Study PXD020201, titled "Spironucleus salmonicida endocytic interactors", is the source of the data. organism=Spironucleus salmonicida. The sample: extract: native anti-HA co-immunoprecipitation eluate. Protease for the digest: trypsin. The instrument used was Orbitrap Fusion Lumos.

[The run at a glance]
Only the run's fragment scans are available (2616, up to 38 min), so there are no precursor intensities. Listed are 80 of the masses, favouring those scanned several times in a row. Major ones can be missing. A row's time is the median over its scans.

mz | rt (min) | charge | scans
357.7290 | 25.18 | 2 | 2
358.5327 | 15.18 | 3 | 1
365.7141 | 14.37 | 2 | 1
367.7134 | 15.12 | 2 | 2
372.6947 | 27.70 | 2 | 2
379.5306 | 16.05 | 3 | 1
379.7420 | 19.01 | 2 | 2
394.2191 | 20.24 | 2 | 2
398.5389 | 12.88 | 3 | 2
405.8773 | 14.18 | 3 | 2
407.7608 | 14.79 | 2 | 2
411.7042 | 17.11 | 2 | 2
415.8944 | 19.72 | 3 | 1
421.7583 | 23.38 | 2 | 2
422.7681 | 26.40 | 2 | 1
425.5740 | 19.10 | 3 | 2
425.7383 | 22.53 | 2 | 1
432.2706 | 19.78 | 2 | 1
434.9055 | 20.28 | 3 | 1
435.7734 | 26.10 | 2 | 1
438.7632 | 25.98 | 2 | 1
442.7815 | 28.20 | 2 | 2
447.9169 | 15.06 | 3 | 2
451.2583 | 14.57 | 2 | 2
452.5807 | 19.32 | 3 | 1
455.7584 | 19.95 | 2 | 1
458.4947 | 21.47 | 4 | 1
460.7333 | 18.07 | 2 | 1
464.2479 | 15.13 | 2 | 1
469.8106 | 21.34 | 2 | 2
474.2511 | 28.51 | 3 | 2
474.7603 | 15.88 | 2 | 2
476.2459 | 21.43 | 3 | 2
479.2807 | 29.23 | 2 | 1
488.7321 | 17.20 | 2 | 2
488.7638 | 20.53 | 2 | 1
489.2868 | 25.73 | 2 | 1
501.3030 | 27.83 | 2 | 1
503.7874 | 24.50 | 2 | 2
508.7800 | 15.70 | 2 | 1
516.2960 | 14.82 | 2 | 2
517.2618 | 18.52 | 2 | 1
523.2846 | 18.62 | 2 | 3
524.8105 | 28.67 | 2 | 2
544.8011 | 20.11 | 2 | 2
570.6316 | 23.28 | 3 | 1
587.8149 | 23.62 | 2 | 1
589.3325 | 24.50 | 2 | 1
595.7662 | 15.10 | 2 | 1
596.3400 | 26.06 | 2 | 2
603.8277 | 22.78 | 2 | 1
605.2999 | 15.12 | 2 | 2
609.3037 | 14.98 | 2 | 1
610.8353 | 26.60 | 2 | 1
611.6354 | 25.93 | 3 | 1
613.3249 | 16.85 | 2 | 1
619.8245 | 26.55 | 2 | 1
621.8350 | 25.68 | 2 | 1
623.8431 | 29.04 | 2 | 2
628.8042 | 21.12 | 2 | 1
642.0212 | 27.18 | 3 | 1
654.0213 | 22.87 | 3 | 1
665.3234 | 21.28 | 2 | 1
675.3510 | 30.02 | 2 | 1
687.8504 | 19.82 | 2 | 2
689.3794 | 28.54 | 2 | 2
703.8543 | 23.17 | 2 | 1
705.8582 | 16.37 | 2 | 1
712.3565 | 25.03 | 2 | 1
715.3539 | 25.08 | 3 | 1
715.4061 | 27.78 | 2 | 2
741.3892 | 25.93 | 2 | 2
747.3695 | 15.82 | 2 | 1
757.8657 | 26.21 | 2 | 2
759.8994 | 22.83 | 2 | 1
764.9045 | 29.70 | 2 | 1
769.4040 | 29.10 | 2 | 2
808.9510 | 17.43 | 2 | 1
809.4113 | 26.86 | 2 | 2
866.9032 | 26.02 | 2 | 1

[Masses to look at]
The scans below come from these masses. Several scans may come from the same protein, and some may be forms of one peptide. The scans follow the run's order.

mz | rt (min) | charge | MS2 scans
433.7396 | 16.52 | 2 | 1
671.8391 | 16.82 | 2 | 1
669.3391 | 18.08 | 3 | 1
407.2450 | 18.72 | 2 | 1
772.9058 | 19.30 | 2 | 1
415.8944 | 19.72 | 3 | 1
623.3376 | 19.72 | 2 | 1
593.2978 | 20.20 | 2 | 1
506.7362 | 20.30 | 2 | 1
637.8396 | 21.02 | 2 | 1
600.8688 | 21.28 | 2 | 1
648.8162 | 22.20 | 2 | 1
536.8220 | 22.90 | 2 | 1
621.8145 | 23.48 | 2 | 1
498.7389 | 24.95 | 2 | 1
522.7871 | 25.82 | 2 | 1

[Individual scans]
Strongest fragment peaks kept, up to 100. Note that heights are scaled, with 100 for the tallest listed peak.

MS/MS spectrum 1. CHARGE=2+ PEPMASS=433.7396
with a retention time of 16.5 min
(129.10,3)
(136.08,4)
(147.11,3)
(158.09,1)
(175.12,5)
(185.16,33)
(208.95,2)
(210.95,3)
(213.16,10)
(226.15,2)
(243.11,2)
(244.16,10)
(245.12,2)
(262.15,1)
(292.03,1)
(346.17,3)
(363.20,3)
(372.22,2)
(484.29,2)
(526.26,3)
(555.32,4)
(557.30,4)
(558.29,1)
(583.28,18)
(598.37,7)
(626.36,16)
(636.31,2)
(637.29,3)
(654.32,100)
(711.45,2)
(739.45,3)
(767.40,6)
Peak annotations:
- Imm-Y, 136.08
- y1-NH3+, 158.09
- y1+, 175.12
- a2+, 185.16
- b2+, 213.16
- y2-NH3+, 245.12
- y2+, 262.15
- y3-NH3+, 346.17
- y3+, 363.20
- y4+, 526.26
- y5+, 583.28
- y6-H2O+, 636.31
- y6-NH3+, 637.29
- y6+, 654.32
- y7+, 767.40
Candidate sequences:
* VIAGYTSR (very high)
Protein: Ribosomal protein L19 (SS50377_15561, V6LUS5)
Looks chimeric with: IVRDAAIANGAPK/3 at m/z 432.59, with y1+ 147.11, y2+ 244.16, y4+ 372.22, b4+ 484.29, b5+ 555.32, y6+ 557.30, b6+ 626.36, b7+ 739.45

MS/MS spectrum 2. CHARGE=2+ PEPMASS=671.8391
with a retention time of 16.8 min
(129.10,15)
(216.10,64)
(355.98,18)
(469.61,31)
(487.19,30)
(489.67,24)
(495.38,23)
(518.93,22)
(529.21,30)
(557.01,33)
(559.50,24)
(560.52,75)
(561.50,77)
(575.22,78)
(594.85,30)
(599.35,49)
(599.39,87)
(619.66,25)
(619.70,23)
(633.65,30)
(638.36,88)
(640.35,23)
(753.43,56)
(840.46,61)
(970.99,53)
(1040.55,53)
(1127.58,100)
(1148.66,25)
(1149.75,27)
Peak annotations:
- b2+, 216.10
- y5+, 640.35
- y6+, 753.43
- y7+, 840.46
- y9+, 1040.55
- y10+, 1127.58
Candidate sequences:
* SQSEASISQHLR (high)
Protein: Uncharacterized protein (SS50377_13697, V6LNY4)

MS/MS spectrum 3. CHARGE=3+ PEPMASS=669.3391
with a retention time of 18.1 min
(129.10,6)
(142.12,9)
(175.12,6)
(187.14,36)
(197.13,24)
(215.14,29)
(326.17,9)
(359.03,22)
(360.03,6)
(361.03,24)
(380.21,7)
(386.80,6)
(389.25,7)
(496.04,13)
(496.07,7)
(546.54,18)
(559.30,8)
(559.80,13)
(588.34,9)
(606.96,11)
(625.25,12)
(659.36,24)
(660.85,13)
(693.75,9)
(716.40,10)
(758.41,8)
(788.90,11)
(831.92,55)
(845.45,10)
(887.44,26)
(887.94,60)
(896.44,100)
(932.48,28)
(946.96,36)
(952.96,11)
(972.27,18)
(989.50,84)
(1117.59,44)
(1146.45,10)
Peak annotations:
- y1+, 175.12
- a2+, 187.14
- b2-H2O+, 197.13
- b2+, 215.14
- b3-H2O+, 326.17
- y3+, 389.25
- y10++, 559.30
- y5+, 588.34
- y12++, 659.36
- y6+, 716.40
- y15++, 831.92
- y7+, 845.45
- y16-H2O++, 887.44
- y16++, 896.44
- y8+, 932.48
- y17++, 946.96
- y9+, 989.50
- y10+, 1117.59
Candidate sequences:
* LTESEESIKGSEQAQTLR (very high)
Protein: Intraflagellar transport protein 72/74 (SS50377_15605, V6LJ08)

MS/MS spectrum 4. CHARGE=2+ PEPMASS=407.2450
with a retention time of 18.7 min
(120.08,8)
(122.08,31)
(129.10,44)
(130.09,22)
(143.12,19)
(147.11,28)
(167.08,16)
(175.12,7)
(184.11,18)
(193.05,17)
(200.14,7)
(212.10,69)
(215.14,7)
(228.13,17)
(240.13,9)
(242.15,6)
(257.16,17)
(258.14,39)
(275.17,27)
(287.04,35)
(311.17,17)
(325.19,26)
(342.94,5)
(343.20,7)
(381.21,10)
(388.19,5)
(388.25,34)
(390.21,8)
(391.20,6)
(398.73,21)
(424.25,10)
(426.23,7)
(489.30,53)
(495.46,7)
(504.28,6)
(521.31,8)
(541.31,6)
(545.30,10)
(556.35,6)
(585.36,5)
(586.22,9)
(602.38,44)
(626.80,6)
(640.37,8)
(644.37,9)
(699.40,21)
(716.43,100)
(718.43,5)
Peak annotations:
- y1-H2O+, 129.10
- y1-NH3+, 130.09
- y1+, 147.11
- a2+, 184.11
- int NL-CO, 200.14
- b2+, 212.10
- int LT, 215.14
- int NL, 228.13
- int LQ, 242.15
- y2-H2O+, 257.16
- y2-NH3+, 258.14
- y2+, 275.17
- b3+, 325.19
- int TLQ, 343.20
- y3+, 388.25
- p-NH3++, 398.73
- b4+, 426.23
- y4+, 489.30
- b5-H2O+, 521.31
- y5-NH3+, 585.36
- y5+, 602.38
- y6-NH3+, 699.40
- y6+, 716.43
Candidate sequences:
* PNLTLQK (very high)
Protein: Ribosomal protein L19 (SS50377_15561, V6LUS5)

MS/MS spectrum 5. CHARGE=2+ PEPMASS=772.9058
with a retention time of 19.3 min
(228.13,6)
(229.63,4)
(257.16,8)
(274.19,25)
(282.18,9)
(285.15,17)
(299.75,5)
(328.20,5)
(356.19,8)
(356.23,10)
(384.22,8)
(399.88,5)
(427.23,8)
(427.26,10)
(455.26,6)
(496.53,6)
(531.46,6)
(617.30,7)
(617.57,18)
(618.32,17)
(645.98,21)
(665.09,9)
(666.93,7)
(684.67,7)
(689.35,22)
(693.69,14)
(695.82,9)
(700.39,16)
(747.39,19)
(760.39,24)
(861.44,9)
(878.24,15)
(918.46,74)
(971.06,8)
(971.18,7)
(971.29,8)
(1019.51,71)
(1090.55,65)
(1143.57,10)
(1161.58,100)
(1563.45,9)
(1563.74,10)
Peak annotations:
- b3+, 228.13
- y2-NH3+, 257.16
- y2+, 274.19
- b4+, 285.15
- a5+, 356.23
- b5+, 384.22
- a6+, 427.26
- b6+, 455.26
- y5+, 618.32
- y6+, 689.35
- y7+, 760.39
- y8+, 861.44
- y9+, 918.46
- y10+, 1019.51
- y11+, 1090.55
- y12-H2O+, 1143.57
- y12+, 1161.58
Candidate sequences:
* GAVGVAATGTAATQDVR (very high)
Protein: Intraflagellar transport protein 72/74 (SS50377_15605, V6LJ08)

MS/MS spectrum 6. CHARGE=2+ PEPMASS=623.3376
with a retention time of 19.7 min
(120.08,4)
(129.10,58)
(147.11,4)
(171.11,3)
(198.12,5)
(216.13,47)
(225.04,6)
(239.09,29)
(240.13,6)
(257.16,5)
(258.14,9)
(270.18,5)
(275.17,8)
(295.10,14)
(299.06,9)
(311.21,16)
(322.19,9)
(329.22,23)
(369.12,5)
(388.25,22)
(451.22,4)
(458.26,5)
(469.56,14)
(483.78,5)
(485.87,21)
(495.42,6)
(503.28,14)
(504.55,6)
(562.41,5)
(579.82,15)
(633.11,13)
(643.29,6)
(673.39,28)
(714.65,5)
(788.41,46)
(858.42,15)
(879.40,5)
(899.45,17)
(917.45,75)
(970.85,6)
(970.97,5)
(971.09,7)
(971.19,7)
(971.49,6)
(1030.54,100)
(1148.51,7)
Peak annotations:
- y1-H2O+, 129.10
- y1+, 147.11
- int GI, 171.11
- b2-H2O+, 198.12
- b2+, 216.13
- y2-H2O+, 257.16
- y2-NH3+, 258.14
- y2+, 275.17
- b3-H2O+, 311.21
- b3+, 329.22
- y3+, 388.25
- b4+, 458.26
- y4+, 503.28
- y10++, 579.82
- y6+, 673.39
- y7+, 788.41
- b8+, 858.42
- y8-H2O+, 899.45
- y8+, 917.45
- b9+, 971.49
- y9+, 1030.54
Candidate sequences:
* SKIEDGIDLQK (very high)
Protein: Cell division protein 48 (SS50377_21820, A0A9P8LXK1)

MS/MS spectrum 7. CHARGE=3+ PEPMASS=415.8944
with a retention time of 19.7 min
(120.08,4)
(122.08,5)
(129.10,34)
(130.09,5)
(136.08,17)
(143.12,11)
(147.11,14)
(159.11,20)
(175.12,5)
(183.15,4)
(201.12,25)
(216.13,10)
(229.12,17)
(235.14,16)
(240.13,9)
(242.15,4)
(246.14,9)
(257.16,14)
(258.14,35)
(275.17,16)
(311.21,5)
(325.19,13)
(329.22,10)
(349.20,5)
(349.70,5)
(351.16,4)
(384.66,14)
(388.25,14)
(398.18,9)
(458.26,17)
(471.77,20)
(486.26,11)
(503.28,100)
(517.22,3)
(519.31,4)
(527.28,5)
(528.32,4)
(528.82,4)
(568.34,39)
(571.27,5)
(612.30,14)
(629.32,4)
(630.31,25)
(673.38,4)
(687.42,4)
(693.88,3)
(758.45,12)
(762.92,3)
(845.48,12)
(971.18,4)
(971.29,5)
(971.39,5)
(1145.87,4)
The same neutral mass as scan 6, at another charge and at about the same time. Recurring here: that scan's b2+, b3+, b4+, y1+, y2+, y3+, y4+ and y6+.
Peak annotations:
- y1-H2O+, 129.10
- y1-NH3+, 130.09
- y1+, 147.11
- int ID-CO, 201.12
- b2+, 216.13
- int ID, 229.12
- int LQ, 242.15
- y2-H2O+, 257.16
- y2-NH3+, 258.14
- y2+, 275.17
- b3-H2O+, 311.21
- b3+, 329.22
- y3+, 388.25
- b4+, 458.26
- b9++, 486.26
- y4+, 503.28
- b6-H2O+, 612.30
- b6+, 630.31
- y6+, 673.38
Candidate sequences:
* SKIEDGIDLQK (very high)
Protein: Cell division protein 48 (SS50377_21820, A0A9P8LXK1)

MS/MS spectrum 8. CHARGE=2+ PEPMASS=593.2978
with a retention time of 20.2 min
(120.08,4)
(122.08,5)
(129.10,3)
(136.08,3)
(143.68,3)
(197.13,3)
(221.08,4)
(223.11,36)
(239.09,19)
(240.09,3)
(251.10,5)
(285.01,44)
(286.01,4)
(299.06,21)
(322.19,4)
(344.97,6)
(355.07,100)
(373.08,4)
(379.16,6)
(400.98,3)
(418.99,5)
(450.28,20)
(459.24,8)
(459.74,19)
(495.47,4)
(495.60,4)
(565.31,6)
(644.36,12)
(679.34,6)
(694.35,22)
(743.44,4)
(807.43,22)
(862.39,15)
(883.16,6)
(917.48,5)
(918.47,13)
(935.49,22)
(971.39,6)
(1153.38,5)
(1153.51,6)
Peak annotations:
- Imm-F, 120.08
- y1-H2O+, 129.10
- Imm-Y, 136.08
- a2+, 223.11
- b2+, 251.10
- b3+, 379.16
- y3+, 450.28
- y7-H2O++, 459.24
- y7-NH3++, 459.74
- y4+, 565.31
- y5+, 694.35
- y6+, 807.43
- y7-H2O+, 917.48
- y7-NH3+, 918.47
- y7+, 935.49
Candidate sequences:
* SYQIEDFRK (very high)
Protein: 40S ribosomal protein S6 (SS50377_15858, V6LIB3)

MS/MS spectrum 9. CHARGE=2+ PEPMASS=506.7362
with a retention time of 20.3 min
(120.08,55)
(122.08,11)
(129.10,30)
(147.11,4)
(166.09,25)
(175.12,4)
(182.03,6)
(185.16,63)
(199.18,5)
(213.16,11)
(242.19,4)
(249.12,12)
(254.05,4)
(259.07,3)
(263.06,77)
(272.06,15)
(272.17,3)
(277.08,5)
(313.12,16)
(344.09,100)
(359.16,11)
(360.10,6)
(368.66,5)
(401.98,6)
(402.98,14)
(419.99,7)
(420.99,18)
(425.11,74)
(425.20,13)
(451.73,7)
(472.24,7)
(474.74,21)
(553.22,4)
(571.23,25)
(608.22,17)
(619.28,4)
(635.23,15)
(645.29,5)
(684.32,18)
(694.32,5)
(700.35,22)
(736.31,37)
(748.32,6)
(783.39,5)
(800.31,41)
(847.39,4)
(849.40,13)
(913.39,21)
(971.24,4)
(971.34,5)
Peak annotations:
- Imm-F, 120.08
- y1+, 166.09
- a2+, 185.16
- b2+, 213.16
- y2-CH4SO+, 249.12
- y2+, 313.12
- int KDD, 359.16
- int DDE, 360.10
- int LKDD, 472.24
- p-CH4SO++, 474.74
- y5-CH4SO+, 608.22
- b6+, 700.35
- y6-CH4SO+, 736.31
- b7-CH4SO+, 783.39
- y6+, 800.31
- b7+, 847.39
- y7-CH4SO+, 849.40
- y7+, 913.39
Candidate sequences:
* VLKDDEM[Oxidation]F (high)
Protein: Cell division protein 48 (SS50377_21820, A0A9P8LXK1)

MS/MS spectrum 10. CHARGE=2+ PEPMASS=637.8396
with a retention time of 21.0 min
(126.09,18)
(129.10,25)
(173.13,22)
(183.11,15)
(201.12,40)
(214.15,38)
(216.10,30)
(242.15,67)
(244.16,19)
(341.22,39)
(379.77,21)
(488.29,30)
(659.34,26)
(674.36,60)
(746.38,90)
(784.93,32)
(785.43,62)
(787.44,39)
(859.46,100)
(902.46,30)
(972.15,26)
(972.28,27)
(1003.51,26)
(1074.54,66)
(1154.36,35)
Peak annotations:
- a2+, 173.13
- b2-H2O+, 183.11
- b2+, 201.12
- a3+, 244.16
- y4+, 488.29
- y6+, 674.36
- y7+, 787.44
- y8+, 902.46
- y9+, 1003.51
- y10+, 1074.54
Candidate sequences:
* SLATDLADANKR (very high)
Protein: Intraflagellar transport protein 72/74 (SS50377_15605, V6LJ08)

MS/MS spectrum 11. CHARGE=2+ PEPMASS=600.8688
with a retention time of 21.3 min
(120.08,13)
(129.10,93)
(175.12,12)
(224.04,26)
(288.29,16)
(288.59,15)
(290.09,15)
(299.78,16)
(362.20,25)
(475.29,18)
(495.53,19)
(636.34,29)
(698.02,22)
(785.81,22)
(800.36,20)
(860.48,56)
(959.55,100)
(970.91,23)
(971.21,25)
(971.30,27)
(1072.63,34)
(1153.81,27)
Peak annotations:
- y1-H2O+, 129.10
- y3+, 362.20
- y4+, 475.29
- y8+, 860.48
- y9+, 959.55
- y10+, 1072.63
Candidate sequences:
* KLVSANLITNK (very high)
Protein: Ribosomal protein L19 (SS50377_15561, V6LUS5)

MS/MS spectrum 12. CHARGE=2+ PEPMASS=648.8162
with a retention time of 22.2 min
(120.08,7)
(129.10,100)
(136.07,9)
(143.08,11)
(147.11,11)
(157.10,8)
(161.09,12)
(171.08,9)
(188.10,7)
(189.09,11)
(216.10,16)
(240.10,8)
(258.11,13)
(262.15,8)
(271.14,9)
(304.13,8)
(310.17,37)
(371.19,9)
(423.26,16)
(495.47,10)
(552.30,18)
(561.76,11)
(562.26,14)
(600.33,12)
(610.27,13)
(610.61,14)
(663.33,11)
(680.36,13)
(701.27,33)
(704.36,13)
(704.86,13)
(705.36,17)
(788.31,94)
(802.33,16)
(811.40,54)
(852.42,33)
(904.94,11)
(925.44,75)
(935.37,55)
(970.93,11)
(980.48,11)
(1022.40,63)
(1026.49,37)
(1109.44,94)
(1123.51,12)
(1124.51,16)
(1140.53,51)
Peak annotations:
- a2+, 129.10
- Imm-Y, 136.07
- y1+, 147.11
- b2+, 157.10
- int NT-CO, 188.10
- int NT, 216.10
- int QE-H2O, 240.10
- int QE, 258.11
- b3+, 271.14
- y2+, 310.17
- int QEL, 371.19
- y3+, 423.26
- y4+, 552.30
- y9-H2O++, 561.76
- y9-H2O++ M+1, 562.26
- y5-NH3+, 663.33
- y5+, 680.36
- y6+, 811.40
- y7+, 925.44
- y8+, 1026.49
- y9-NH3+, 1123.51
- y9-NH3+ M+1, 1124.51
- y9+, 1140.53
Candidate sequences:
* GVNTNMQELYK (very high)
Protein: Uncharacterized protein (SS50377_13889, V6LNU4)

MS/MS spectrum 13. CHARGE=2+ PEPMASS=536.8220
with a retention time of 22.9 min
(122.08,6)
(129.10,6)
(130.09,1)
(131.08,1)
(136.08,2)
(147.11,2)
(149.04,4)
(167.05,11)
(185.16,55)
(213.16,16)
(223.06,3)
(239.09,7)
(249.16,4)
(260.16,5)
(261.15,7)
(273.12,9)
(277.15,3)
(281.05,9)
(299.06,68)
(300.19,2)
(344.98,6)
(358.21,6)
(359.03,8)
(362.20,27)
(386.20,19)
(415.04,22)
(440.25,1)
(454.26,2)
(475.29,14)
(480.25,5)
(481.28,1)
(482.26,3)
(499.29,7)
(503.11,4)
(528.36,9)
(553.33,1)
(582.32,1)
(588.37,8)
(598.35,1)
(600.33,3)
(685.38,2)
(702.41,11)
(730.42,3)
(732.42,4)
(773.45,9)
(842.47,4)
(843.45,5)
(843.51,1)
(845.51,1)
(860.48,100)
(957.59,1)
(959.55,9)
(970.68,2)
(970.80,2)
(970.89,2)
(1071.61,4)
Relative to scan 11, this peptide measures about 128.09 Da lighter. Shared peaks include that scan's y3+, y4+, y8+ and y9+.
Peak annotations:
- y1-H2O+, 129.10
- y1-NH3+, 130.09
- y1+, 147.11
- a2+, 185.16
- b2+, 213.16
- y2+, 261.15
- int SAN, 273.12
- b3+, 300.19
- y3+, 362.20
- int SANL, 386.20
- y4+, 475.29
- y5+, 588.37
- b6+, 598.35
- y6-NH3+, 685.38
- y6+, 702.41
- y7+, 773.45
- y8-H2O+, 842.47
- y8-NH3+, 843.45
- y8+, 860.48
- y9+, 959.55
Candidate sequences:
* LVSANLITNK (very high)
Protein: Ribosomal protein L19 (SS50377_15561, V6LUS5)

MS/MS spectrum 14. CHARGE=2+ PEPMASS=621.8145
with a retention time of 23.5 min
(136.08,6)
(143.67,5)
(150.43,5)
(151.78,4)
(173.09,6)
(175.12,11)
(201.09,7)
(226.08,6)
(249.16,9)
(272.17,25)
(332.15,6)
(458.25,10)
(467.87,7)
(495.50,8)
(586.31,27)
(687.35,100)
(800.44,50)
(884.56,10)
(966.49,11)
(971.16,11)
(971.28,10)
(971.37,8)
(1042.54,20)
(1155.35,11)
Peak annotations:
- a2+, 173.09
- y1+, 175.12
- b2+, 201.09
- y2+, 272.17
- y3+, 458.25
- y4+, 586.31
- y5+, 687.35
- y6+, 800.44
- y8+, 1042.54
Candidate sequences:
* AENQLTQWPR (very high)
Protein: Intraflagellar transport protein 72/74 (SS50377_15605, V6LJ08)

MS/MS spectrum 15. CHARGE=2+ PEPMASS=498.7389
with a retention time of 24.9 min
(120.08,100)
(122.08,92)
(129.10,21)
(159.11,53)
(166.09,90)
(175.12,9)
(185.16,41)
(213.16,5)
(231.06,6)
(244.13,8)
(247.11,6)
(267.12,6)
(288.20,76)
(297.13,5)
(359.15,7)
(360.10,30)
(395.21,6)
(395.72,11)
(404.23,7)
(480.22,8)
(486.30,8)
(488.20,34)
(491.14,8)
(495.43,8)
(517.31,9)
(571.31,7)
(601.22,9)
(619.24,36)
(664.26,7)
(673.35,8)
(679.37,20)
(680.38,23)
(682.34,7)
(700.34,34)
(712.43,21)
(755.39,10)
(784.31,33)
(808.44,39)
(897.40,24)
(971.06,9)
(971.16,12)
Against scan 9, the neutral mass is about 15.99 Da lighter. Recurring here: that scan's b2+, b6+ and y1+. Shifted by that mass: that scan's y2+ to 297.13, y6+ to 784.31, y7+ to 897.40.
Peak annotations:
- Imm-F, 120.08
- y1+, 166.09
- a2+, 185.16
- b2+, 213.16
- y2+, 297.13
- int KDD, 359.15
- int DDE, 360.10
- int KDDE, 488.20
- int DDEM, 491.14
- b5+, 571.31
- b6-H2O+, 682.34
- b6+, 700.34
- y6+, 784.31
- y7+, 897.40
Candidate sequences:
* VLKDDEMF (very high)
Protein: Cell division protein 48 (SS50377_21820, A0A9P8LXK1)

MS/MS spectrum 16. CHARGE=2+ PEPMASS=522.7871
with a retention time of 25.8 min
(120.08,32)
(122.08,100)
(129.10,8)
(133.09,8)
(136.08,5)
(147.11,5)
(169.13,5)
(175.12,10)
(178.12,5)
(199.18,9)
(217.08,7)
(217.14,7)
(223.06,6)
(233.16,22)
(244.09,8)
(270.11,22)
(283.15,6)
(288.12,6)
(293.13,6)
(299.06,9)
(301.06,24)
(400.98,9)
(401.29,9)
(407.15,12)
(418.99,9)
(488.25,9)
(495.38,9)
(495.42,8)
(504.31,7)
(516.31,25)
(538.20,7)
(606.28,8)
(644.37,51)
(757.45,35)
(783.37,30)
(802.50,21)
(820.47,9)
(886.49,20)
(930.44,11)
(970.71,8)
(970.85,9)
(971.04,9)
Peak annotations:
- y1+, 175.12
- b3-H2O+, 270.11
- b3+, 288.12
- y3+, 401.29
- y4+, 516.31
- y5+, 644.37
- y6+, 757.45
- y7+, 886.49
Candidate sequences:
* ASELQDIIR (very high)
Protein: Uncharacterized protein (SS50377_13697, V6LNY4)

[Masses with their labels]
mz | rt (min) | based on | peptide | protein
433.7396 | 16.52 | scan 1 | VIAGYTSR | Ribosomal protein L19 (V6LUS5)
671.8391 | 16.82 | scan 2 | SQSEASISQHLR | Uncharacterized protein (V6LNY4)
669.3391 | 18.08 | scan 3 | LTESEESIKGSEQAQTLR | Intraflagellar transport protein 72/74 (V6LJ08)
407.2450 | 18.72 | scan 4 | PNLTLQK | Ribosomal protein L19 (V6LUS5)
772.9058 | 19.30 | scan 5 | GAVGVAATGTAATQDVR | Intraflagellar transport protein 72/74 (V6LJ08)
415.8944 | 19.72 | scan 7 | SKIEDGIDLQK | Cell division protein 48 (A0A9P8LXK1)
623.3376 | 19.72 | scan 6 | SKIEDGIDLQK | Cell division protein 48 (A0A9P8LXK1)
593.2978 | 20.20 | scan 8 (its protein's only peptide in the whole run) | SYQIEDFRK | 40S ribosomal protein S6 (V6LIB3) (rests on one peptide)
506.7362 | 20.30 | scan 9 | VLKDDEM[Oxidation]F | Cell division protein 48 (A0A9P8LXK1)
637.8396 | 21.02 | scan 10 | SLATDLADANKR | Intraflagellar transport protein 72/74 (V6LJ08)
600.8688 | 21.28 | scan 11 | KLVSANLITNK | Ribosomal protein L19 (V6LUS5)
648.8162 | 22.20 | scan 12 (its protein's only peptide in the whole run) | GVNTNMQELYK | Uncharacterized protein (V6LNU4) (rests on one peptide)
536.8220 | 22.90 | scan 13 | LVSANLITNK | Ribosomal protein L19 (V6LUS5)
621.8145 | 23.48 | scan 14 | AENQLTQWPR | Intraflagellar transport protein 72/74 (V6LJ08)
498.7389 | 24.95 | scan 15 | VLKDDEMF | Cell division protein 48 (A0A9P8LXK1)
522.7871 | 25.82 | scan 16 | ASELQDIIR | Uncharacterized protein (V6LNY4)

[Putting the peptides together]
- Scans 1, 4, 11 and 13: 4 peptides of Ribosomal protein L19 (SS50377_15561, V6LUS5). These scans cover residues 2-8, 31-38 and 169-179 of its 179 residues.
- Scans 2 and 16: 2 peptides of Uncharacterized protein (SS50377_13697, V6LNY4). These scans cover residues 368-379 and 603-611 of its 951 residues.
- Scans 3, 5, 10 and 14: 4 peptides of Intraflagellar transport protein 72/74 (SS50377_15605, V6LJ08). These scans cover residues 17-33, 341-350 and 460-489 of its 538 residues.
- Scans 6, 7, 9 and 15: 2 peptides of Cell division protein 48 (SS50377_21820, A0A9P8LXK1). These scans cover residues 685-695 and 820-827 of its 827 residues.